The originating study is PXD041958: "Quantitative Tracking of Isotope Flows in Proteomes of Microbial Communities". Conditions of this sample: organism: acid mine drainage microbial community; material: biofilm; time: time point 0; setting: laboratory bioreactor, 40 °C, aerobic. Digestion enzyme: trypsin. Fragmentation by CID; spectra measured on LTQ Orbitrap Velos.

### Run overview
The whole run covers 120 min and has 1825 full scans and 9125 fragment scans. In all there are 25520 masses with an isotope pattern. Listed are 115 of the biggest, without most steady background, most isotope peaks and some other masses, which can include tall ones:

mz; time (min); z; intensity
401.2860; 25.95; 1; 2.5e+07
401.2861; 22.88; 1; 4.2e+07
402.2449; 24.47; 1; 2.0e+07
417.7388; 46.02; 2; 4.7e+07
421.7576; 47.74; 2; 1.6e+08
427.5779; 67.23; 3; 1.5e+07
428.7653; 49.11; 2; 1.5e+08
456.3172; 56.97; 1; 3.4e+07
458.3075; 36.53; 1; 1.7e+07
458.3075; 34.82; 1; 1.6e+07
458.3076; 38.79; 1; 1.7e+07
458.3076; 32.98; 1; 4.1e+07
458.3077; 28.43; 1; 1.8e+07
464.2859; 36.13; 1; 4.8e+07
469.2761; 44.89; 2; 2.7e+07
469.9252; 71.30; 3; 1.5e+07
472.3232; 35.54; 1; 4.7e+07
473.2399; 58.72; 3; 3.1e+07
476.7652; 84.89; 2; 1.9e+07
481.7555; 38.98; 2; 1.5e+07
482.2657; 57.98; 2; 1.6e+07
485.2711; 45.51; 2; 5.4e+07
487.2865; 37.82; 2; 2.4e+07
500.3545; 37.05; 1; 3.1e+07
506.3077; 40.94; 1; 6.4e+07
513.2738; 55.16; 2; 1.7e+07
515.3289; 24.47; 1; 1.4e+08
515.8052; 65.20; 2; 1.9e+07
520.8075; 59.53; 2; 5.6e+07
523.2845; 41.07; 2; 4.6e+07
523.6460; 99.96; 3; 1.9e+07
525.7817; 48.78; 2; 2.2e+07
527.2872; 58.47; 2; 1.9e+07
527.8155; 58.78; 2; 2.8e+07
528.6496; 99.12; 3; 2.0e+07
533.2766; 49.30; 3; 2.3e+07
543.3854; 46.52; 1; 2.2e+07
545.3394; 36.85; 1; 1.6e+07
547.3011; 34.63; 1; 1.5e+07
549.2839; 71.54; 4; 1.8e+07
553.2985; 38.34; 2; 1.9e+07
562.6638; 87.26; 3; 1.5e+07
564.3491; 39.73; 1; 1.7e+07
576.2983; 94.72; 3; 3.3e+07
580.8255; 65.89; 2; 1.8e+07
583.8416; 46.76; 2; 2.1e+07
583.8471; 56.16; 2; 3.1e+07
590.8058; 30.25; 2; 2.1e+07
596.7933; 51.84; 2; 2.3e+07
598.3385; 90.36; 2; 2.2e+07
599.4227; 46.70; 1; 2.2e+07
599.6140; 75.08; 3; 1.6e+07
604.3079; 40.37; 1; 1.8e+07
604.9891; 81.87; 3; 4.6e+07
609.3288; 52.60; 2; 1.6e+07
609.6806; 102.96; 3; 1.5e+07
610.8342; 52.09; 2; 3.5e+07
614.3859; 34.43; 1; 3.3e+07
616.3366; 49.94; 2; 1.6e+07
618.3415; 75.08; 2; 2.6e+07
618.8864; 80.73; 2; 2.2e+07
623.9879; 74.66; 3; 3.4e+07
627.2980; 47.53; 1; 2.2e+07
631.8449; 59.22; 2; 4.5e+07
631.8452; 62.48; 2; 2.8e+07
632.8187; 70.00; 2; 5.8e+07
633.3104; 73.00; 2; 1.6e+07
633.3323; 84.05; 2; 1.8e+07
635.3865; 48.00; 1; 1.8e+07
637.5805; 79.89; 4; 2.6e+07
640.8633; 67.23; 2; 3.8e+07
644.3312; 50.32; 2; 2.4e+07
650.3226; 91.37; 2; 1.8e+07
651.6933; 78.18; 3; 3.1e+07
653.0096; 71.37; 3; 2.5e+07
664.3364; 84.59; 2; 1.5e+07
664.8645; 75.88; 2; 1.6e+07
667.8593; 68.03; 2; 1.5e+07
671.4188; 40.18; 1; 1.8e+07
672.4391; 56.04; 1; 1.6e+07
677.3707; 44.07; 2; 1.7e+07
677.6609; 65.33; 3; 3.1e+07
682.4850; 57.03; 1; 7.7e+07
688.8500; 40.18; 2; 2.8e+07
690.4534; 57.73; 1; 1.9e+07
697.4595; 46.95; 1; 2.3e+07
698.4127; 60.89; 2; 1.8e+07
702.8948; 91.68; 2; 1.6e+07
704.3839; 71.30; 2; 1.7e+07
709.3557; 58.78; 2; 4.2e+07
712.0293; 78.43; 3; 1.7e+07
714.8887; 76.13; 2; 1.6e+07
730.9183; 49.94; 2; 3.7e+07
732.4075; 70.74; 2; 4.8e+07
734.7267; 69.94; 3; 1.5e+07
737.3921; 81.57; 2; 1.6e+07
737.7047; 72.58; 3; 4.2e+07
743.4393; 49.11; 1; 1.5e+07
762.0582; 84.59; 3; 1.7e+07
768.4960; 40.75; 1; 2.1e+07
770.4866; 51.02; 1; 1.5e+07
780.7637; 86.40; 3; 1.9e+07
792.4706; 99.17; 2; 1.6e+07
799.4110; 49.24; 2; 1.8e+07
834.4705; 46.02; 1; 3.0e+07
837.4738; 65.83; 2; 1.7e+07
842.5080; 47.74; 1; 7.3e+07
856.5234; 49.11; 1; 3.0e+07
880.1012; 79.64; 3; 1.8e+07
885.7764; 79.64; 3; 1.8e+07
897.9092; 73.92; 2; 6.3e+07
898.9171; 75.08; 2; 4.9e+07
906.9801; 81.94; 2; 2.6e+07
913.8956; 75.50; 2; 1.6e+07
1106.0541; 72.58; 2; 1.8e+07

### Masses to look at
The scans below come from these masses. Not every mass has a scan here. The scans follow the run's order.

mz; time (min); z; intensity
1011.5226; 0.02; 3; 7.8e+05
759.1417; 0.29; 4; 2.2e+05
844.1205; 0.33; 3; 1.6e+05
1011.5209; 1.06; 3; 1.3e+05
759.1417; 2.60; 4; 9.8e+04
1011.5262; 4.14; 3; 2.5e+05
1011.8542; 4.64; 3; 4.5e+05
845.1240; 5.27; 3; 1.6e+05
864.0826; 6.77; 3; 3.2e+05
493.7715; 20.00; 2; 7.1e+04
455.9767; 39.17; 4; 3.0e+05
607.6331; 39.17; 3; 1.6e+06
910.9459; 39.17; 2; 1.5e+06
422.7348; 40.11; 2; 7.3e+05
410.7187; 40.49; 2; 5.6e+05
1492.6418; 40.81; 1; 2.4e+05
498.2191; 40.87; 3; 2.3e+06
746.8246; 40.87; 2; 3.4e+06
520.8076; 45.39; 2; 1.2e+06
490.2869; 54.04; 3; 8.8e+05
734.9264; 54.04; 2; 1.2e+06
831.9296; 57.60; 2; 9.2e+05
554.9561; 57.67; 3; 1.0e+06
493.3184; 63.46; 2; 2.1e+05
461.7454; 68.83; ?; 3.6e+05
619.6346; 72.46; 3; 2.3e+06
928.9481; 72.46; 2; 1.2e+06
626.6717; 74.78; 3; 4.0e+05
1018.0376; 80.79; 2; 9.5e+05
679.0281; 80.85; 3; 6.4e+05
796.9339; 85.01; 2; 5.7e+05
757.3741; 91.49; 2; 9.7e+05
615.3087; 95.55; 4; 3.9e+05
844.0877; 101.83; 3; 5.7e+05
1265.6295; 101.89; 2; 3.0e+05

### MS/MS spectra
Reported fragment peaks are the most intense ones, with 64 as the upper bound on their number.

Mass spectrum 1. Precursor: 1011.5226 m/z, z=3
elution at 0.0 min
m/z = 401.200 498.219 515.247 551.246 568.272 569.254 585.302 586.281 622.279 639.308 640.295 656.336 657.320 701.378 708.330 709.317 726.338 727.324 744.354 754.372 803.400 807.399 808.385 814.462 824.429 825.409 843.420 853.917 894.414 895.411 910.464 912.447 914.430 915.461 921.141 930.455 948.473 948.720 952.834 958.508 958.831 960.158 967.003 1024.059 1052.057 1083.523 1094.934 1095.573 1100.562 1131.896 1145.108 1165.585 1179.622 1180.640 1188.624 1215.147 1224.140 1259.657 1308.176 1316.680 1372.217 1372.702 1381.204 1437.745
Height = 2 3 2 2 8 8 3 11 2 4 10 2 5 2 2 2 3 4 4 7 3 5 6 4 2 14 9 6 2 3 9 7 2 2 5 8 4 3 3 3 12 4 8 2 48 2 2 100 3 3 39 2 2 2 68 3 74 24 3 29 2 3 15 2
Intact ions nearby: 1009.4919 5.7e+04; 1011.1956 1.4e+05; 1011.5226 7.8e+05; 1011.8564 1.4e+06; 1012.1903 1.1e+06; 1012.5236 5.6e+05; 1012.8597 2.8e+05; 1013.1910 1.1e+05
Sequence: SALQ(+0.98)NAASVSGLLLTTEVMICDIPEKEAK
How sure: 0.98
Labelled peaks: b4 at 401.200; b5-NH3 at 498.219; b5 at 515.247; b6-H2O at 568.272; b6-NH3 at 569.254; b6 at 586.281; b7-H2O at 639.308; b7-NH3 at 640.295; b7 at 657.320; y6 at 701.378; b8-H2O at 726.338; b8-NH3 at 727.324; b8 at 744.354; y14++ at 803.400; y7 at 814.462; b9-H2O at 825.409; b9 at 843.420; y15++ at 853.917; y16++ at 910.464; b10-H2O at 912.447; y26+++ at 921.141; b10 at 930.455; y27+++ at 958.831; y17++ at 967.003; y19++ at 1052.057; b12-NH3 at 1083.523; y20++ at 1095.573; b12 at 1100.562; y21++ at 1145.108; y22-H2O++ at 1179.622; y22++ at 1188.624; y23-H2O++ at 1215.147; y23++ at 1224.140; y24++ at 1259.657; y25-NH3++ at 1308.176; y25++ at 1316.680; y26-NH3++ at 1372.702; y26++ at 1381.204; y27++ at 1437.745

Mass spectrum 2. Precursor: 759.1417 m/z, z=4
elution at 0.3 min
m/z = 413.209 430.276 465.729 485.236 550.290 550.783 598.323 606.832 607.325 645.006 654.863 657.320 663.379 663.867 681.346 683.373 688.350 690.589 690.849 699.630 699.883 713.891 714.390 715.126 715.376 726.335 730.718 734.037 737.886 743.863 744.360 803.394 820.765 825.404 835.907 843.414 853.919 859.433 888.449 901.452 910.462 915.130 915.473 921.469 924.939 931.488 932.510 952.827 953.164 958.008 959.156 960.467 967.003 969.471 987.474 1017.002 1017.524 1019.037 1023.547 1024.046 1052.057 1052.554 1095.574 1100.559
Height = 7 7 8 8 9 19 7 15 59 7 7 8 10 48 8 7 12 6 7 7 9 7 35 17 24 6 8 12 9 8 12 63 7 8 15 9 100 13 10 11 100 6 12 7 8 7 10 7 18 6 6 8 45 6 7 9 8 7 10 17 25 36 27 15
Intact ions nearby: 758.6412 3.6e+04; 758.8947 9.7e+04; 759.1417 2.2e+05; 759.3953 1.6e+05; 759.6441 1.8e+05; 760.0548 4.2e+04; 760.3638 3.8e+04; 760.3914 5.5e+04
Sequence: SALQN(+0.98)AASVSGLLLTTEVMICDIPEKEAK selected as M+1
How sure: 0.75
Other possibilities: SALQ(+0.98)NAASVSGLLLTTEVMICDIPEKEAK selected as M+1 [0.15]
Labelled peaks (best match): y17+++ at 645.006; b7 at 657.320; y6-H2O at 683.373; y12++ at 688.350; b8-H2O at 726.335; y20+++ at 730.718; y13-H2O++ at 743.863; y13-H2O++ M+1 at 744.360; y14++ at 803.394; b9-H2O at 825.404; b9 at 843.414; y15++ at 853.919; y16-H2O++ at 901.452; y16++ at 910.462; y17-H2O++ at 958.008; y17++ at 967.003; b11-H2O at 969.471; b11 at 987.474; y18++ at 1023.547; y18++ M+1 at 1024.046; y19++ at 1052.057; y19++ M+1 at 1052.554; y20++ at 1095.574; b12 at 1100.559

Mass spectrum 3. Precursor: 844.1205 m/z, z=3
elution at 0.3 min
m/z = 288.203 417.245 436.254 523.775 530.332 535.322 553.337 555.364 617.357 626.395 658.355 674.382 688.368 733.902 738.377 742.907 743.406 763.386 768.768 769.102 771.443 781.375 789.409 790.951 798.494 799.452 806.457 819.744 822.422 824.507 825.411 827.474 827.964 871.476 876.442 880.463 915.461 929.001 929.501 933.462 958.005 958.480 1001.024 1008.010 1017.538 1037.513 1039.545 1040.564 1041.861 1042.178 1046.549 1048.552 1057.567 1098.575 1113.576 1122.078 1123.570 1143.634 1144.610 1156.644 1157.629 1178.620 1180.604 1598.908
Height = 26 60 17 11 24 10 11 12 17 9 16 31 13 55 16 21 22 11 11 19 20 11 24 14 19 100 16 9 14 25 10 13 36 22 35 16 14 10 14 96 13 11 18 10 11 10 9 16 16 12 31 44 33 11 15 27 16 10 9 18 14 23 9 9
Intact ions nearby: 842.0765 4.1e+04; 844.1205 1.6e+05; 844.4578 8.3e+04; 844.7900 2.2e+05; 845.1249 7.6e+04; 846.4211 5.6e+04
Sequence: MITLAQIASQVGGTLIGSDGSLEIR
How sure: 0.99
Labelled peaks: y2 at 288.203; y3 at 417.245; y10++ at 523.775; y4 at 530.332; y5 at 617.357; b6 at 658.355; y6 at 674.382; b7 at 771.443; y7 at 789.409; y8 at 876.442; y18++ at 880.463; y9-H2O at 915.461; b9 at 929.501; y9 at 933.462; y20++ at 1001.024; b10-H2O at 1039.545; y10 at 1046.549; b10 at 1057.567; y23++ at 1143.634; b11 at 1156.644

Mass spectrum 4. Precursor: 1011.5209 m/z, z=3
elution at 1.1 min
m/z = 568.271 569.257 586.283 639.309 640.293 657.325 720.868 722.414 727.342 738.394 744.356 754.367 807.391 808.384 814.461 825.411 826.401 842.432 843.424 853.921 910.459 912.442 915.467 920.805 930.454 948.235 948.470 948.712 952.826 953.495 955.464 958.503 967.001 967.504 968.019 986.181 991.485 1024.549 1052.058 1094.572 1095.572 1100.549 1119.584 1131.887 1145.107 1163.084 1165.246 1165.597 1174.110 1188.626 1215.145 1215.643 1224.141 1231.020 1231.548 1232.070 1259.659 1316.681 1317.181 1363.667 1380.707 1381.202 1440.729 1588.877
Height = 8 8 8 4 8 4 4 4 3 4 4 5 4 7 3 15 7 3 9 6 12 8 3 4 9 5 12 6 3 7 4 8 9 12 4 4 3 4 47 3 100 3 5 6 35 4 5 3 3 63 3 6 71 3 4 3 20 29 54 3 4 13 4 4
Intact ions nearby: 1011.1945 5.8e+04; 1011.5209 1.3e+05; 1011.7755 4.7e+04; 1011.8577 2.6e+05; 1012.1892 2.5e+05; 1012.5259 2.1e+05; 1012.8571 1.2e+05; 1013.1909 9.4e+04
Same precursor as scan 1. The peaks in common include that scan's y19++, y20++, y21++, y22++, y23++, y24++, y25++ and y26++.
Sequence: SALQ(+0.98)NAASVSGLLLTTEVMICDIPEKEAK
How sure: 0.75
Other possibilities: SALQN(+0.98)AASVSGLLLTTEVMICDIPEKEAK [0.10]
Same sequence; the site is what is uncertain.
Labelled peaks (best match): b6-H2O at 568.271; b6-NH3 at 569.257; b6 at 586.283; b7-H2O at 639.309; b7-NH3 at 640.293; b7 at 657.325; b8 at 744.356; y7 at 814.461; b9-H2O at 825.411; b9-NH3 at 826.401; b9 at 843.424; y15++ at 853.921; y16++ at 910.459; b10-H2O at 912.442; b10 at 930.454; y17++ at 967.001; y17++ M+1 at 967.504; y19++ at 1052.058; y20++ at 1095.572; b12 at 1100.549; y21++ at 1145.107; y22++ at 1188.626; y23-H2O++ at 1215.145; y23-H2O++ M+1 at 1215.643; y23++ at 1224.141; y24++ at 1259.659; y25++ at 1316.681; y25++ M+1 at 1317.181; y26++ at 1381.202

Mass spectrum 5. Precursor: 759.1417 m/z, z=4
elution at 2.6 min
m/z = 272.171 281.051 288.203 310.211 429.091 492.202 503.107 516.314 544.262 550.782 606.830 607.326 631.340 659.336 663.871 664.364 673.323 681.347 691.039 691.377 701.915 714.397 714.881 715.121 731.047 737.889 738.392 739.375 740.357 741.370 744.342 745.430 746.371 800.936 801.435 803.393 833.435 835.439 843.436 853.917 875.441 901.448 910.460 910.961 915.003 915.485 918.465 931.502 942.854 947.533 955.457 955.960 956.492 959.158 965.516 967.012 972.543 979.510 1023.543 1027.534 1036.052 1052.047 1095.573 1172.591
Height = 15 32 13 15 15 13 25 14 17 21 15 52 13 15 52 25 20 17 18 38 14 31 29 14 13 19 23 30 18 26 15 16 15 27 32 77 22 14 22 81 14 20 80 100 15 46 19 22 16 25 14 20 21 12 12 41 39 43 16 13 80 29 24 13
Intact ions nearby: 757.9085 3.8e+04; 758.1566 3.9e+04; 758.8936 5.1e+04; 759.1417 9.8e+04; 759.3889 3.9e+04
Sequence: SALQN(+0.98)AASVSGLLLTTEVMICDIPEKEAK selected as M+1
How sure: 0.70
Other possibilities: SALQ(+0.98)NAASVSGLLLTTEVMICDIPEKEAK selected as M+1 [0.15]
Labelled peaks (best match): b8 at 744.342; y14++ at 803.393; b9 at 843.436; y15++ at 853.917; y16-H2O++ at 901.448; y16++ at 910.460; y16++ M+1 at 910.961; y17++ at 967.012; y18++ at 1023.543; y19++ at 1052.047; y20++ at 1095.573

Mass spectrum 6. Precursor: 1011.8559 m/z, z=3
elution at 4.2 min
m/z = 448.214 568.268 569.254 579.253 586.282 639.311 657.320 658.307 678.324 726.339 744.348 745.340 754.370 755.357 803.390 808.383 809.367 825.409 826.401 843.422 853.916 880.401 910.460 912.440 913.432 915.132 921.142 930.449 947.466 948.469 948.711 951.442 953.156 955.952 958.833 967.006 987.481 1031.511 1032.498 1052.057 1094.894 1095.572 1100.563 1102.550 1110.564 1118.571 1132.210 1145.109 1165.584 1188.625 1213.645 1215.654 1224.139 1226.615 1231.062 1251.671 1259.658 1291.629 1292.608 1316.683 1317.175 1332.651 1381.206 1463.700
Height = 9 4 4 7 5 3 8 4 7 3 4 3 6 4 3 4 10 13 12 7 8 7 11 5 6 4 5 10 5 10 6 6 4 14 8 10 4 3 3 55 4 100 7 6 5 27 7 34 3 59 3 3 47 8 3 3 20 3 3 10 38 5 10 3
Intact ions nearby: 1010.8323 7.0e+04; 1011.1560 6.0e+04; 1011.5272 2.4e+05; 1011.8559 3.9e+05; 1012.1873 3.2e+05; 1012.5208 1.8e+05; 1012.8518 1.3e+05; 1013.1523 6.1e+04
Sequence: SALQN(+0.98)AASVSGLLLTTEVMICDIPEKEAK selected as M+1
How sure: 0.70
Other possibilities: SALQ(+0.98)NAASVSGLLLTTEVMICDIPEKEAK selected as M+1 [0.20]
Labelled peaks (best match): b6-H2O at 568.268; b6-NH3 at 569.254; b6 at 586.282; b7-H2O at 639.311; b7 at 657.320; b8-H2O at 726.339; b8 at 744.348; y14++ at 803.390; b9-H2O at 825.409; b9-NH3 at 826.401; b9 at 843.422; y15++ at 853.916; y16++ at 910.460; b10-H2O at 912.440; b10-NH3 at 913.432; y26+++ at 921.142; b10 at 930.449; y27+++ at 958.833; y17++ at 967.006; b11 at 987.481; y9 at 1032.498; y19++ at 1052.057; y20++ at 1095.572; b12 at 1100.563; y21++ at 1145.109; y22++ at 1188.625; b13 at 1213.645; y23++ at 1224.139; y24++ at 1259.658; y25++ at 1317.175; y26++ at 1381.206

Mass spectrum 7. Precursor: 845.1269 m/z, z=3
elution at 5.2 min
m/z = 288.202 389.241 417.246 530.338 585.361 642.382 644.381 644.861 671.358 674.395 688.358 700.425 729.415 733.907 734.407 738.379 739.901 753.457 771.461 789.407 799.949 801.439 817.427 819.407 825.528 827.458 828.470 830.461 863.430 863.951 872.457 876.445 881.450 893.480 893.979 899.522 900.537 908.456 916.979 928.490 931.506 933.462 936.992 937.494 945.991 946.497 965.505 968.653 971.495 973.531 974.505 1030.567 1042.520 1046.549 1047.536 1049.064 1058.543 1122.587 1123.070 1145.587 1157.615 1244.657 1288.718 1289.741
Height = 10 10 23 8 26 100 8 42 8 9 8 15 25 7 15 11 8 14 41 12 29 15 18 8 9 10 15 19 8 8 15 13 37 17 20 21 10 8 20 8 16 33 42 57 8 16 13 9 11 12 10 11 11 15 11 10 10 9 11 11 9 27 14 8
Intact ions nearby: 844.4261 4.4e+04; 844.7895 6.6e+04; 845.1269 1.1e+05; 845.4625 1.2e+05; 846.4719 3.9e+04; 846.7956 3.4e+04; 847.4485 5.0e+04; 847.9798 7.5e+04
Sequence: MITLAQIASQVGGTLIGSDGSLEIR selected as M+3
How sure: 0.80
Other possibilities: MITLAQIASQ(+0.98)VGGTLIGSDGSLEIR selected as M+2 [0.05]
Deamidation and a 13C precursor both add about 1 Da.
Labelled peaks (best match): y2 at 288.202; y3 at 417.246; y4 at 530.338; y6 at 674.395; y7 at 789.407; y16++ at 801.439; y8 at 876.445; y19-NH3++ at 928.490; y9 at 933.462; y19++ at 936.992; y19++ M+1 at 937.494; y10 at 1046.549
Apparently also in the isolation window: TTLASLIAGAMDVPFLTTSGPVLEK (3+, m/z 844.79): y3 at 389.241; y5 at 585.361; y6 at 642.382; b7 at 700.425; y7 at 729.415; b8 at 771.461; y8 at 830.461; b10 at 899.522; y9 at 931.506; b11 at 1030.567; b12 at 1145.587; b13 at 1244.657; y12 at 1288.718

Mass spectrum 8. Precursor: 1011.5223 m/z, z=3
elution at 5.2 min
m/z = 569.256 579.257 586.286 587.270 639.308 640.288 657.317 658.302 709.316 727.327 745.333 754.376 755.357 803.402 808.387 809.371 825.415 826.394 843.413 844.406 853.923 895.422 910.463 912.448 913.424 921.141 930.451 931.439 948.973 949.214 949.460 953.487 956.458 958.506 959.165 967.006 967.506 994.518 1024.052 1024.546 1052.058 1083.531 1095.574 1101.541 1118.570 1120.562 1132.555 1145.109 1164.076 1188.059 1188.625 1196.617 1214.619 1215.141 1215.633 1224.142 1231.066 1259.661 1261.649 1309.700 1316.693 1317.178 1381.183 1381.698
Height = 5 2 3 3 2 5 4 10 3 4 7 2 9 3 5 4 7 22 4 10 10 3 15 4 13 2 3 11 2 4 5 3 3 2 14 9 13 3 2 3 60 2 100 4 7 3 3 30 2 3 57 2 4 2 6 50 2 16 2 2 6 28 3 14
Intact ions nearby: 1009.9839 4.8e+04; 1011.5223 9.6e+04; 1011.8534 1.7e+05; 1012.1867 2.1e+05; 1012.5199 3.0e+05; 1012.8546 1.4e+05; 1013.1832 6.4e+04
The same precursor as scan 1, but 5 min later. Recurring here: scan 1's y19++, y20++, y21++, y22++, y23++, y24++, y25++ and y26+++.
Sequence: SALQ(+0.98)NAASVSGLLLTTEVMICDIPEKEAK
How sure: 0.55
Other possibilities: SALQN(+0.98)AASVSGLLLTTEVMICDIPEKEAK [0.30]
Same sequence; the site is what is uncertain.
Labelled peaks (best match): b6-NH3 at 569.256; b6 at 586.286; b7-H2O at 639.308; b7-NH3 at 640.288; b7 at 657.317; b8-NH3 at 727.327; y14++ at 803.402; b9-H2O at 825.415; b9-NH3 at 826.394; b9 at 843.413; y15++ at 853.923; y16++ at 910.463; b10-H2O at 912.448; b10-NH3 at 913.424; y26+++ at 921.141; b10 at 930.451; y17++ at 967.006; y17++ M+1 at 967.506; y19++ at 1052.058; b12-NH3 at 1083.531; y20++ at 1095.574; y21++ at 1145.109; y22++ at 1188.625; b13-NH3 at 1196.617; y23-H2O++ at 1215.141; y23-NH3++ at 1215.633; y23++ at 1224.142; y24++ at 1259.661; b14-NH3 at 1309.700; y25++ at 1316.693

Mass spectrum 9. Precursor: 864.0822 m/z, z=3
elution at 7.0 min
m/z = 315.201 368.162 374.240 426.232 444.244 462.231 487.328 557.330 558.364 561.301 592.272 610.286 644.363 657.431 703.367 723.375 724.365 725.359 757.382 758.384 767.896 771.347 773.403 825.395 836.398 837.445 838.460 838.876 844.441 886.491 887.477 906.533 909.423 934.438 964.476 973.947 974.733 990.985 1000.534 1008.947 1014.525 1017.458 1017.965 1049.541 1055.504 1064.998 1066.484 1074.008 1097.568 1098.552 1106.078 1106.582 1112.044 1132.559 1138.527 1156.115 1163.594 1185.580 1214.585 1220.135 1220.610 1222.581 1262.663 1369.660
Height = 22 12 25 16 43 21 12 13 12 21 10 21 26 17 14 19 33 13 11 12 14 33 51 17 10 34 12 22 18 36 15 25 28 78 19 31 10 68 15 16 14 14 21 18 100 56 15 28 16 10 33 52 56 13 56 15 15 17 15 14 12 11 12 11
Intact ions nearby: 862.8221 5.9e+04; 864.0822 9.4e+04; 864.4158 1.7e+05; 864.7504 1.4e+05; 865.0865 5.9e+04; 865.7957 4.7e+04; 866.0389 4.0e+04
Sequence: YGFLEIMSDEAREYLESLEPAK
How sure: 0.99
Labelled peaks: y3 at 315.201; b3 at 368.162; y4-H2O at 426.232; y4 at 444.244; y5 at 557.330; b5-H2O at 592.272; b5 at 610.286; y6 at 644.363; y12++ at 703.367; b6 at 723.375; y13++ at 767.896; b13++ at 771.347; y7 at 773.403; y14++ at 825.395; b7-H2O at 836.398; y8 at 886.491; b15++ at 909.423; y16++ at 934.438; b16++ at 973.947; y17++ at 990.985; b17-NH3++ at 1008.947; b17++ at 1017.458; b17++ M+1 at 1017.965; y9 at 1049.541; y18++ at 1055.504; b18-H2O++ at 1064.998; b18++ at 1074.008; y19++ at 1112.044; b19++ at 1138.527; y20++ at 1185.580; b21++ at 1222.581

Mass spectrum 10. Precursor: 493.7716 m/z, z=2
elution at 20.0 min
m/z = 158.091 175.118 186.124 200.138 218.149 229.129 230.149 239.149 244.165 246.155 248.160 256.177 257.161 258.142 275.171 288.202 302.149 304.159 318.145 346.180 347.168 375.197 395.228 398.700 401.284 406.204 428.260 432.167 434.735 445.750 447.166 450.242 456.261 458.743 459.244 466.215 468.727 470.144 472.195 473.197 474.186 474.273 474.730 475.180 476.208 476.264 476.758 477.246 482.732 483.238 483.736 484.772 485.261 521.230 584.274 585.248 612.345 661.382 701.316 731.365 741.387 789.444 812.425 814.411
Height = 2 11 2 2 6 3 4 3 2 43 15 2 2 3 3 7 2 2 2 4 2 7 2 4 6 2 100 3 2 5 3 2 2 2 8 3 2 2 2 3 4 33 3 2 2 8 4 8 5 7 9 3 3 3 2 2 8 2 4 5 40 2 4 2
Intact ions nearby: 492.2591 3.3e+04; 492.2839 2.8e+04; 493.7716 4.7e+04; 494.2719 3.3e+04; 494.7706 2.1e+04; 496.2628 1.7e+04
Sequence: not identified

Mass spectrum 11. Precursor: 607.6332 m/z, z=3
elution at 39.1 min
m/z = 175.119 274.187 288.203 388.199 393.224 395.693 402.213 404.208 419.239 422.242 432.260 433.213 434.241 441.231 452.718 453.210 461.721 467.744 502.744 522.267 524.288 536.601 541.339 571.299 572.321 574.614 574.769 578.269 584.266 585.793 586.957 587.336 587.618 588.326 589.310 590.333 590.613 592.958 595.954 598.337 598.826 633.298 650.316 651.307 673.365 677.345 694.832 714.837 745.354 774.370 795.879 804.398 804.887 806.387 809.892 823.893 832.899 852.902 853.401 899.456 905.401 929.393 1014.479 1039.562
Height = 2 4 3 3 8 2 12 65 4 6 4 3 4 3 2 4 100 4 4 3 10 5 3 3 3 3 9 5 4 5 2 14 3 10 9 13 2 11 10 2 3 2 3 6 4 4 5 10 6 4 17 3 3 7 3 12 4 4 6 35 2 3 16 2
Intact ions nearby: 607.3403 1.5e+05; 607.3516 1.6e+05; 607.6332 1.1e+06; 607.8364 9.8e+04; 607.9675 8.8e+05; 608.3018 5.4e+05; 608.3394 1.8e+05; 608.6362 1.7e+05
Sequence: VNTTTRPEDRQ(+0.98)EAFR
How sure: 0.99
Labelled peaks: y1 at 175.119; y3 at 393.224; y6-NH3++ at 395.693; y6++ at 404.208; b8-H2O++ at 441.231; y7-H2O++ at 452.718; y7-NH3++ at 453.210; y7++ at 461.721; y4 at 522.267; y14+++ at 574.614; y9++ at 574.769; b10++ at 585.793; y5-H2O at 633.298; b11++ at 650.316; y5 at 651.307; b6 at 673.365; y11-NH3++ at 694.832; b12++ at 714.837; y12-NH3++ at 745.354; y13-NH3++ at 795.879; b14++ at 823.893; y14-NH3++ at 852.902; y14-NH3++ M+1 at 853.401; b8 at 899.456; y7-NH3 at 905.401; b9 at 1014.479

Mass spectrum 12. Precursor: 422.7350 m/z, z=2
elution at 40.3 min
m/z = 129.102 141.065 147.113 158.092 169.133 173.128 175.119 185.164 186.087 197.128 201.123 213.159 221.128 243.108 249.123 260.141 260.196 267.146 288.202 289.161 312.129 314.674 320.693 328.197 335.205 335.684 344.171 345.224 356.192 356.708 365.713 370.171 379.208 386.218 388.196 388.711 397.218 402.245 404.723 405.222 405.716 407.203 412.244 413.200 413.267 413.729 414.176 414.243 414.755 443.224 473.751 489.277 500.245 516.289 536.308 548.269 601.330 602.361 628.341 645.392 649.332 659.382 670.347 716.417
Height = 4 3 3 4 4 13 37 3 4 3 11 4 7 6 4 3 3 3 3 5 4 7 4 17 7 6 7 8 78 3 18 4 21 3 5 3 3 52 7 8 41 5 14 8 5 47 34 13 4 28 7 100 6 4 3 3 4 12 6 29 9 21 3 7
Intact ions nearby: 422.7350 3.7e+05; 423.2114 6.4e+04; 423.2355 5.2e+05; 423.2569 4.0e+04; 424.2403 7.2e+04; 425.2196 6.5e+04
Sequence: GGAGLSGGLR
How sure: 0.99
Labelled peaks: a3 at 158.092; internal LS-CO at 173.128; y1 at 175.119; b3 at 186.087; internal LS at 201.123; b4 at 243.108; y2 at 288.202; y3-NH3 at 328.197; y3 at 345.224; b5 at 356.192; y8-H2O++ at 356.708; y8++ at 365.713; y4 at 402.245; parent-H2O++ at 413.729; b6 at 443.224; y5 at 489.277; b7 at 500.245; y6 at 602.361; y7 at 659.382; b9 at 670.347

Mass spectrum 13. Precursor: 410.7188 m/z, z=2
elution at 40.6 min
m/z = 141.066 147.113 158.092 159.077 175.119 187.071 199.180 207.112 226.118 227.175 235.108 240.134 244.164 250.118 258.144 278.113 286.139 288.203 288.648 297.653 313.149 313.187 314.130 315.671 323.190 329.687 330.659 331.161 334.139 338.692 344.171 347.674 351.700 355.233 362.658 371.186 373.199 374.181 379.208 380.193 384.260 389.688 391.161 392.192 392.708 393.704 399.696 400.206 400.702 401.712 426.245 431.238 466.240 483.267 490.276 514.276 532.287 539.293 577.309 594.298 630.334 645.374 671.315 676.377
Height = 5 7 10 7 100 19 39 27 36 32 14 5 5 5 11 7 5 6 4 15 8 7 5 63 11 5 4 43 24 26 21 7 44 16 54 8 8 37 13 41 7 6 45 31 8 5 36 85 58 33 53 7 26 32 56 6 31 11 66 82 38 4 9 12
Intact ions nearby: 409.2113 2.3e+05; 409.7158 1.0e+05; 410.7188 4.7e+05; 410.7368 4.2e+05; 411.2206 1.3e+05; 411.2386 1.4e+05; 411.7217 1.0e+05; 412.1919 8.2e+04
Sequence: GSVSPAFR
How sure: 0.70
Labelled peaks: y1-NH3 at 158.092; y1 at 175.119; b3-H2O at 226.118; b4-H2O at 313.149; y6-H2O++ at 329.687; b4 at 331.161; y6++ at 338.692; y7-H2O++ at 373.199; parent-H2O++ at 401.712; y4 at 490.276; y5 at 577.309; y6 at 676.377

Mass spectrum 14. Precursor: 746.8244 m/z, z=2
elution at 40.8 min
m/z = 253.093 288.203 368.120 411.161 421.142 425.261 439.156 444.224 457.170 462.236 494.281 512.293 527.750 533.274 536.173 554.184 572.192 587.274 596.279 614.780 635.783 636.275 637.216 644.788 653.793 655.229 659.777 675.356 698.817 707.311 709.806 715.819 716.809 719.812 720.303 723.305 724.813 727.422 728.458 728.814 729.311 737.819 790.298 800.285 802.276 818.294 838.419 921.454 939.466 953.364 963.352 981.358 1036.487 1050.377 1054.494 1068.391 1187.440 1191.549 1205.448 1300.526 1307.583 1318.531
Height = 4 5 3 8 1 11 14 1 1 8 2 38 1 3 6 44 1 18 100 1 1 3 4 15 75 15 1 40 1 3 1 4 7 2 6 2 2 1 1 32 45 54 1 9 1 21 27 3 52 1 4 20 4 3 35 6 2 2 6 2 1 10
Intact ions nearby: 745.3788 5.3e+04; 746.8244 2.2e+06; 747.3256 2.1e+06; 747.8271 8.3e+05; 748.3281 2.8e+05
Sequence: GEDHDTYYSHIR
How sure: 0.99
Labelled peaks: internal DH at 253.093; y2 at 288.203; internal DHD at 368.120; a4 at 411.161; b4-H2O at 421.142; y3 at 425.261; b4 at 439.156; y4-H2O at 494.281; y4 at 512.293; y8++ at 527.750; b5-H2O at 536.173; b5 at 554.184; y9-H2O++ at 587.274; y9++ at 596.279; b6-H2O at 637.216; y10-H2O++ at 644.788; y10++ at 653.793; b6 at 655.229; y5 at 675.356; y11-NH3++ at 709.806; parent-H2O++ at 737.819; a7 at 790.298; b7-H2O at 800.285; b7 at 818.294; y6 at 838.419; y7-H2O at 921.454; y7 at 939.466; a8 at 953.364; b8-H2O at 963.352; b8 at 981.358; y8-H2O at 1036.487; b9-H2O at 1050.377; y8 at 1054.494; b9 at 1068.391; b10-H2O at 1187.440; y9 at 1191.549; b10 at 1205.448; b11-H2O at 1300.526; b11 at 1318.531

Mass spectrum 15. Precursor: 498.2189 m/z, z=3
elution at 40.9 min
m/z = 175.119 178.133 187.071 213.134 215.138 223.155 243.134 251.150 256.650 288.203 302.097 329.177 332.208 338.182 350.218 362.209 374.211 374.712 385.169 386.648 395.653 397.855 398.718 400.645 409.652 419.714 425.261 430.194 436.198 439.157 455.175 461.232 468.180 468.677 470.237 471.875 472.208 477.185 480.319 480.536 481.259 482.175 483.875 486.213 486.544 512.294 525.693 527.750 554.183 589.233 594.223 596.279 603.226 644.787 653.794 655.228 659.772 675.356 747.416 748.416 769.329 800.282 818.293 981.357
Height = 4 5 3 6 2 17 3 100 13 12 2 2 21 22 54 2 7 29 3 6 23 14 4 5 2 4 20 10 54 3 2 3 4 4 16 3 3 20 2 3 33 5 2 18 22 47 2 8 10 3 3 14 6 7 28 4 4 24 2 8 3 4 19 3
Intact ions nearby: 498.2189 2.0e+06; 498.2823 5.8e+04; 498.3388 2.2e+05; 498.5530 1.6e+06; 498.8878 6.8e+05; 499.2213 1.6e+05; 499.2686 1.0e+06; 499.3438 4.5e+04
Same neutral mass as scan 14, at another charge and at about the same time. The peaks in common include scan 14's b8, y2, y3, y4, y5, y8++, y9++ and y10++.
Sequence: GEDHDTYYSHIR
How sure: 0.99
Labelled peaks: y1 at 175.119; b2 at 187.071; y3++ at 213.134; y4++ at 256.650; y2 at 288.203; b3 at 302.097; y5-H2O++ at 329.177; y5++ at 338.182; y9+++ at 397.855; b7-H2O++ at 400.645; b7++ at 409.652; y6++ at 419.714; y3 at 425.261; y10+++ at 436.198; b4 at 439.157; y7-H2O++ at 461.232; y7++ at 470.237; b8-H2O++ at 482.175; y4 at 512.294; b9-H2O++ at 525.693; y8++ at 527.750; b5 at 554.183; b10-H2O++ at 594.223; y9++ at 596.279; b10++ at 603.226; y10-H2O++ at 644.787; y10++ at 653.794; b6 at 655.228; b11++ at 659.772; y5 at 675.356; b7-H2O at 800.282; b7 at 818.293; b8 at 981.357

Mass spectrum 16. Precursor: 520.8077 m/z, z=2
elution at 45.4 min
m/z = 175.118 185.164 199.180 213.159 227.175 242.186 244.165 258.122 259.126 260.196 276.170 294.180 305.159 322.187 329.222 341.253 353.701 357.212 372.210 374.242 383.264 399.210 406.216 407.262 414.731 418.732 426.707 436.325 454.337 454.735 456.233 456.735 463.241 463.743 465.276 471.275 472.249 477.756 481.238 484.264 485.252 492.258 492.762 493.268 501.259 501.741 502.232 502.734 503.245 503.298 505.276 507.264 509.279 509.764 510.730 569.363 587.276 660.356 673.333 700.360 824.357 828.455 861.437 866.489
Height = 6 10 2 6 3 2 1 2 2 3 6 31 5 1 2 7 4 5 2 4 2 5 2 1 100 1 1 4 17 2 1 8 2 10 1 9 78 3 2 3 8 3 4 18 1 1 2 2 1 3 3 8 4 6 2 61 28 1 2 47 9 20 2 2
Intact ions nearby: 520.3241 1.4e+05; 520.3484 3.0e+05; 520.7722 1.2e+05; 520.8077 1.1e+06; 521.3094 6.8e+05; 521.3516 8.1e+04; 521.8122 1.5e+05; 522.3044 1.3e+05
Sequence: VIKLDPAER
How sure: 0.99
Labelled peaks: y1 at 175.118; a2 at 185.164; b2 at 213.159; internal IK at 242.186; b3 at 341.253; internal KLD at 357.212; y7-NH3++ at 406.216; y7++ at 414.731; b4-H2O at 436.325; b4 at 454.337; y8++ at 471.275; y4 at 472.249; b5 at 569.363; y5 at 587.276; y6 at 700.360; y7 at 828.455; b8 at 866.489

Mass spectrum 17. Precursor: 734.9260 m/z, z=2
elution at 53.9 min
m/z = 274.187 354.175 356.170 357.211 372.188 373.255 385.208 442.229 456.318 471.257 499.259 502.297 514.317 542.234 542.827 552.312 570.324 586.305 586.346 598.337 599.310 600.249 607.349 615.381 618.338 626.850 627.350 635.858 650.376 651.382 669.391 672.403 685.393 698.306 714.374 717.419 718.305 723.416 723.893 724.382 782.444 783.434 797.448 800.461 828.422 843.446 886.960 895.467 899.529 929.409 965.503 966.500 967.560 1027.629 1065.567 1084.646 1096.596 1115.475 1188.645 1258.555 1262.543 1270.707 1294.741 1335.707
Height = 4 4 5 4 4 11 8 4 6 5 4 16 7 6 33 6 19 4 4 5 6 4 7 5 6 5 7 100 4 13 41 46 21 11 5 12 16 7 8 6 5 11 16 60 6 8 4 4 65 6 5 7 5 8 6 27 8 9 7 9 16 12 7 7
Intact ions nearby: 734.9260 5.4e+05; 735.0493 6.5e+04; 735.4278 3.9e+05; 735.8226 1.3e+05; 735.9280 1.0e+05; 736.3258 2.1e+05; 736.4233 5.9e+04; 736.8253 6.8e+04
Sequence: VVGEGKVQGLEVVR
How sure: 0.99
Labelled peaks: y2 at 274.187; a4 at 357.211; internal GEGK at 372.188; y3 at 373.255; b4 at 385.208; b5 at 442.229; y4 at 502.297; y9++ at 514.317; y10++ at 542.827; b6-H2O at 552.312; b6 at 570.324; b12++ at 598.337; y11++ at 607.349; y5 at 615.381; y12-H2O++ at 626.850; y12-NH3++ at 627.350; y12++ at 635.858; b7-H2O at 651.382; b7 at 669.391; y6 at 672.403; y13++ at 685.393; y7-H2O at 782.444; y7-NH3 at 783.434; b8 at 797.448; y7 at 800.461; y8 at 899.529; b10 at 967.560; y9 at 1027.629; y10 at 1084.646; b11 at 1096.596; y12 at 1270.707; b13 at 1294.741

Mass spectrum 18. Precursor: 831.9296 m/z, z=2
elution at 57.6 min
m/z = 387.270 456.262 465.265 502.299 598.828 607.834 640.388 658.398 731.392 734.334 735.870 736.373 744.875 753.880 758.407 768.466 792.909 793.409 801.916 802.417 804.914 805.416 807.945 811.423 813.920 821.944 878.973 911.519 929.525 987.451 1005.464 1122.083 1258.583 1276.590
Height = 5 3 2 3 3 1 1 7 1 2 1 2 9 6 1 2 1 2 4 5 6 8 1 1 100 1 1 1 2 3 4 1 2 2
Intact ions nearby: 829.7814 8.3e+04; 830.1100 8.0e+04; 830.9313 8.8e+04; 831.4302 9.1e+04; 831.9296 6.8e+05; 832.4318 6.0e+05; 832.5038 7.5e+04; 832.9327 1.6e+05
Sequence: ATFEGLDRDRDVLR
How sure: 0.90
Labelled peaks: y3 at 387.270; y7-H2O++ at 456.262; y7++ at 465.265; y4 at 502.299; y10-H2O++ at 598.828; y10++ at 607.834; y5-H2O at 640.388; y5 at 658.398; b7 at 734.334; b13-H2O++ at 735.870; b13-H2O++ M+1 at 736.373; b13++ at 744.875; y7-H2O at 911.519; y7 at 929.525; b9-H2O at 987.451; b9 at 1005.464; b11-H2O at 1258.583; b11 at 1276.590

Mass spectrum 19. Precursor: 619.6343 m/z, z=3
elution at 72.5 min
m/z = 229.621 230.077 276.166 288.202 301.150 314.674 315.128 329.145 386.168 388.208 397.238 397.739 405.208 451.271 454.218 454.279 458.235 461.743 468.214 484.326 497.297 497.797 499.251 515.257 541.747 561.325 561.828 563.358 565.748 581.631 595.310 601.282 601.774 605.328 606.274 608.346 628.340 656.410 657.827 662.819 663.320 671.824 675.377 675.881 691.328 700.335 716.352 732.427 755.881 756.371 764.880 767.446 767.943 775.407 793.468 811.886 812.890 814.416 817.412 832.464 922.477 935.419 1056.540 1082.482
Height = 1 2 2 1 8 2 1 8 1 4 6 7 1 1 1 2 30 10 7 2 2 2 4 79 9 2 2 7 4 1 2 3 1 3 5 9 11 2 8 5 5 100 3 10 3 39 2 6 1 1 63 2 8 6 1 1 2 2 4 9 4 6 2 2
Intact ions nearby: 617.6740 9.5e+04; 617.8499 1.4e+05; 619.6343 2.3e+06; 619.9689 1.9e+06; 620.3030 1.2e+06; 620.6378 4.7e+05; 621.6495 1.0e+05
Sequence: GGDVPGDHTVFFLGPGER
How sure: 0.90
Labelled peaks: y4++ at 229.621; b3 at 230.077; a4 at 301.150; y6++ at 314.674; b4 at 329.145; y7++ at 388.208; y4 at 458.235; y8++ at 461.743; b10++ at 468.214; y5 at 515.257; b11++ at 541.747; b12-H2O++ at 606.274; y6 at 628.340; b13-H2O++ at 662.819; b13-H2O++ M+1 at 663.320; b13++ at 671.824; b14-H2O++ at 691.328; b14++ at 700.335; y13++ at 716.352; y14-H2O++ at 755.881; y14-NH3++ at 756.371; y14++ at 764.880; y7 at 775.407; y15++ at 814.416; y8 at 922.477; b10 at 935.419; b11 at 1082.482

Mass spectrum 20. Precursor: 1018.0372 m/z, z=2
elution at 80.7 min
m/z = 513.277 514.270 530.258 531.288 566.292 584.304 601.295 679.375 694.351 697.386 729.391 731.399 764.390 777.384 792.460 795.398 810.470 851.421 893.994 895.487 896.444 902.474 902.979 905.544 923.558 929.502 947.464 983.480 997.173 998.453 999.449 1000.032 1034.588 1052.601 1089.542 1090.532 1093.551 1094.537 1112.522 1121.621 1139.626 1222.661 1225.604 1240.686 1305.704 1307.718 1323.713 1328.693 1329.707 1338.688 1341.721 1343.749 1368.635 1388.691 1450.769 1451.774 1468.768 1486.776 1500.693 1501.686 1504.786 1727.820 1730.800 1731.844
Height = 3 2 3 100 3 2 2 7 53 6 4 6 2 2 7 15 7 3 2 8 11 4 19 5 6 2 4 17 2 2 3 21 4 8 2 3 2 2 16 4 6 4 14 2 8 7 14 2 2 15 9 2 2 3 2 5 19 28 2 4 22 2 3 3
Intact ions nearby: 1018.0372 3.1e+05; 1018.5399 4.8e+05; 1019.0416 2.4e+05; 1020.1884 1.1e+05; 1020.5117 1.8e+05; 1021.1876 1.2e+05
Sequence: SASPQLIILESTTYPGTTR
How sure: 0.99
Labelled peaks: y5-H2O at 513.277; y5 at 531.288; b6-H2O at 566.292; b6 at 584.304; b7-H2O at 679.375; y6 at 694.351; b7 at 697.386; y7-H2O at 777.384; b8-H2O at 792.460; y7 at 795.398; b8 at 810.470; y16++ at 895.487; y8 at 896.444; b9-H2O at 905.544; b9 at 923.558; y9 at 983.480; b10-H2O at 1034.588; b10 at 1052.601; y10 at 1112.522; b11-H2O at 1121.621; b11 at 1139.626; b12-H2O at 1222.661; y11 at 1225.604; b12 at 1240.686; b13-H2O at 1323.713; y12 at 1338.688; b13 at 1341.721; y13 at 1451.774; b14-H2O at 1486.776; b14 at 1504.786

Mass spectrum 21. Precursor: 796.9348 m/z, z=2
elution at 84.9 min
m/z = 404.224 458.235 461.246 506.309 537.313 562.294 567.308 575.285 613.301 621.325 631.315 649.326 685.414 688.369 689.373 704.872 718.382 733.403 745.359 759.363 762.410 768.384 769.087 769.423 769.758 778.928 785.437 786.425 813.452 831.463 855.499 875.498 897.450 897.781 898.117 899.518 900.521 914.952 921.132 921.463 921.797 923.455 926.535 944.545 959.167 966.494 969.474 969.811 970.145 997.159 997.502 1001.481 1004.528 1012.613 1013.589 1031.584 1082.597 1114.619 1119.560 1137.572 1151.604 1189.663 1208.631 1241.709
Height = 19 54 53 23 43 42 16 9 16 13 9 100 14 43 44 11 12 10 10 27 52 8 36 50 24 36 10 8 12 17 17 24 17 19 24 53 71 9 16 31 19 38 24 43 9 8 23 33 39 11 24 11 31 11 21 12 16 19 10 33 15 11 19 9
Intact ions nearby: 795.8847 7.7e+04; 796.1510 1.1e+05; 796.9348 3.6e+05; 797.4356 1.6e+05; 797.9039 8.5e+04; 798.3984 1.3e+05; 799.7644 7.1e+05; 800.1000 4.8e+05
Sequence: LASLGFEILSTGGTAR
How sure: 0.99
Labelled peaks: y4 at 404.224; y5 at 461.246; y6 at 562.294; y11-H2O++ at 567.308; y7-H2O at 631.315; y7 at 649.326; y14++ at 704.872; b7 at 718.382; y8 at 762.410; b8-H2O at 813.452; b8 at 831.463; y9 at 875.498; b9-H2O at 926.535; b9 at 944.545; y10 at 1004.528; b10 at 1031.584; b11-H2O at 1114.619; y11 at 1151.604; b12 at 1189.663; y12 at 1208.631

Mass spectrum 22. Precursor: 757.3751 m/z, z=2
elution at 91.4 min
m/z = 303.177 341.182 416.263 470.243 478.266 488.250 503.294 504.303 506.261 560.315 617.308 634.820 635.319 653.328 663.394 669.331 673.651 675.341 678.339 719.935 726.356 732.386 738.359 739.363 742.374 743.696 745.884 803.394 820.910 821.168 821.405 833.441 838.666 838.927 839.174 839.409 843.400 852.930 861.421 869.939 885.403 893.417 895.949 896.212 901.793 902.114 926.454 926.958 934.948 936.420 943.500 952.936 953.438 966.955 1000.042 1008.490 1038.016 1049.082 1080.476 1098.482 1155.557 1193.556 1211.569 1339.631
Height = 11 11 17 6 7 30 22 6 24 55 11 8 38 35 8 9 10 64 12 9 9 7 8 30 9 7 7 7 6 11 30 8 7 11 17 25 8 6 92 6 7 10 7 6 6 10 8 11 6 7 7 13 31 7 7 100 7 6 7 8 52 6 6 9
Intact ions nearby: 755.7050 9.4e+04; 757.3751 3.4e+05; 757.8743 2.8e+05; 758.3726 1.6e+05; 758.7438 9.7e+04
Sequence: GTSLFFWDGSLQR
How sure: 0.99
Labelled peaks: y2 at 303.177; b4-H2O at 341.182; y3 at 416.263; a5 at 478.266; b5-H2O at 488.250; y4 at 503.294; b5 at 506.261; y5 at 560.315; y10++ at 634.820; b6-H2O at 635.319; b6 at 653.328; y11-H2O++ at 669.331; y6 at 675.341; y11++ at 678.339; b7-H2O at 821.405; b7 at 839.409; y7 at 861.421; b8-H2O at 936.420; y8 at 1008.490; b10-H2O at 1080.476; b10 at 1098.482; y9 at 1155.557; b11-H2O at 1193.556; b11 at 1211.569; b12 at 1339.631

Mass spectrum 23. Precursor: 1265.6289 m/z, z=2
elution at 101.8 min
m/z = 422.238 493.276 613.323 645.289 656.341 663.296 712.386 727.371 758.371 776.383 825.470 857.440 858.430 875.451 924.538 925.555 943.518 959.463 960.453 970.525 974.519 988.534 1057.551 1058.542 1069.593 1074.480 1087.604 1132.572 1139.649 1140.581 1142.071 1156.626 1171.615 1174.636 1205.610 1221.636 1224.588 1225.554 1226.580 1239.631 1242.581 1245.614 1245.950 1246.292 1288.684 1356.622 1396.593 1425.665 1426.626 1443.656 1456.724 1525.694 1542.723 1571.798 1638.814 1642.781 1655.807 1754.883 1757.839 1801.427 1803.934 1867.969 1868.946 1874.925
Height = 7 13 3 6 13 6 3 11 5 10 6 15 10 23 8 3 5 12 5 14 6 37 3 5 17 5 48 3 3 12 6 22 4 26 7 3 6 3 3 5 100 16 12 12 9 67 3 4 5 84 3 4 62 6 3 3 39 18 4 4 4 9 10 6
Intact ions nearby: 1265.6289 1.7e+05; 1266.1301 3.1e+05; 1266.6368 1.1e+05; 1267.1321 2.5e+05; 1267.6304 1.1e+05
Sequence: YSPESVIVIVSNPADTMAYAFQK
How sure: 0.99
Labelled peaks: y3 at 422.238; y4 at 493.276; b6-H2O at 645.289; y5 at 656.341; b6 at 663.296; y6 at 727.371; b7-H2O at 758.371; b7 at 776.383; b8-H2O at 857.440; b8 at 875.451; y8 at 959.463; b9-H2O at 970.525; b9 at 988.534; b10-H2O at 1069.593; y9 at 1074.480; b10 at 1087.604; y21++ at 1140.581; b11-H2O at 1156.626; b11 at 1174.636; y11-NH3 at 1225.554; y11 at 1242.581; b12 at 1288.684; y12 at 1356.622; y13-NH3 at 1426.626; y13 at 1443.656; y14-NH3 at 1525.694; y14 at 1542.723; b15 at 1571.798; y15 at 1655.807; y16 at 1754.883; y17 at 1867.969; b18 at 1874.925

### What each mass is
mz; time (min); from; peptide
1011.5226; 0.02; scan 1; SALQ(+0.98)NAASVSGLLLTTEVMICDIPEKEAK
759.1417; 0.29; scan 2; SALQN(+0.98)AASVSGLLLTTEVMICDIPEKEAK selected as M+1 (uncertain)
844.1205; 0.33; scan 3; MITLAQIASQVGGTLIGSDGSLEIR
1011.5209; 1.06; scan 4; SALQ(+0.98)NAASVSGLLLTTEVMICDIPEKEAK (site uncertain)
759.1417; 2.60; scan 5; SALQN(+0.98)AASVSGLLLTTEVMICDIPEKEAK selected as M+1 (uncertain)
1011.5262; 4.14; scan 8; SALQ(+0.98)NAASVSGLLLTTEVMICDIPEKEAK (site uncertain)
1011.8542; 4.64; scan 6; SALQN(+0.98)AASVSGLLLTTEVMICDIPEKEAK selected as M+1 (uncertain)
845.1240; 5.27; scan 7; MITLAQIASQVGGTLIGSDGSLEIR selected as M+3 (uncertain)
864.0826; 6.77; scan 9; YGFLEIMSDEAREYLESLEPAK
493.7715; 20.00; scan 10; unknown
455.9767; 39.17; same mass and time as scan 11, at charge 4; VNTTTRPEDRQ(+0.98)EAFR
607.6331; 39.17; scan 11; VNTTTRPEDRQ(+0.98)EAFR
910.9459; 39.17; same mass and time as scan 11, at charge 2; VNTTTRPEDRQ(+0.98)EAFR
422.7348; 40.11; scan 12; GGAGLSGGLR
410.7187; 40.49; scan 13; GSVSPAFR (uncertain)
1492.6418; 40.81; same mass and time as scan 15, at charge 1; GEDHDTYYSHIR
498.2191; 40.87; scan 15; GEDHDTYYSHIR
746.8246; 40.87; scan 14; GEDHDTYYSHIR
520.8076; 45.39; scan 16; VIKLDPAER
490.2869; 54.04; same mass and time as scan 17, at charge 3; VVGEGKVQGLEVVR
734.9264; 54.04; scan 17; VVGEGKVQGLEVVR
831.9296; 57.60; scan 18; ATFEGLDRDRDVLR
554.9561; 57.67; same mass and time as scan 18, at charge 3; ATFEGLDRDRDVLR
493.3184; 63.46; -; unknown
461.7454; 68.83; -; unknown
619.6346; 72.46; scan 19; GGDVPGDHTVFFLGPGER
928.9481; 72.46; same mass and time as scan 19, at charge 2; GGDVPGDHTVFFLGPGER
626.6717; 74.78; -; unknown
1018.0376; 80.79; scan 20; SASPQLIILESTTYPGTTR
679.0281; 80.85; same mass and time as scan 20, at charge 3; SASPQLIILESTTYPGTTR
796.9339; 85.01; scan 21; LASLGFEILSTGGTAR
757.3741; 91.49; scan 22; GTSLFFWDGSLQR
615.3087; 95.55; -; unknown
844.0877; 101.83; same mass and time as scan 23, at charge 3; YSPESVIVIVSNPADTMAYAFQK
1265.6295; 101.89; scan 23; YSPESVIVIVSNPADTMAYAFQK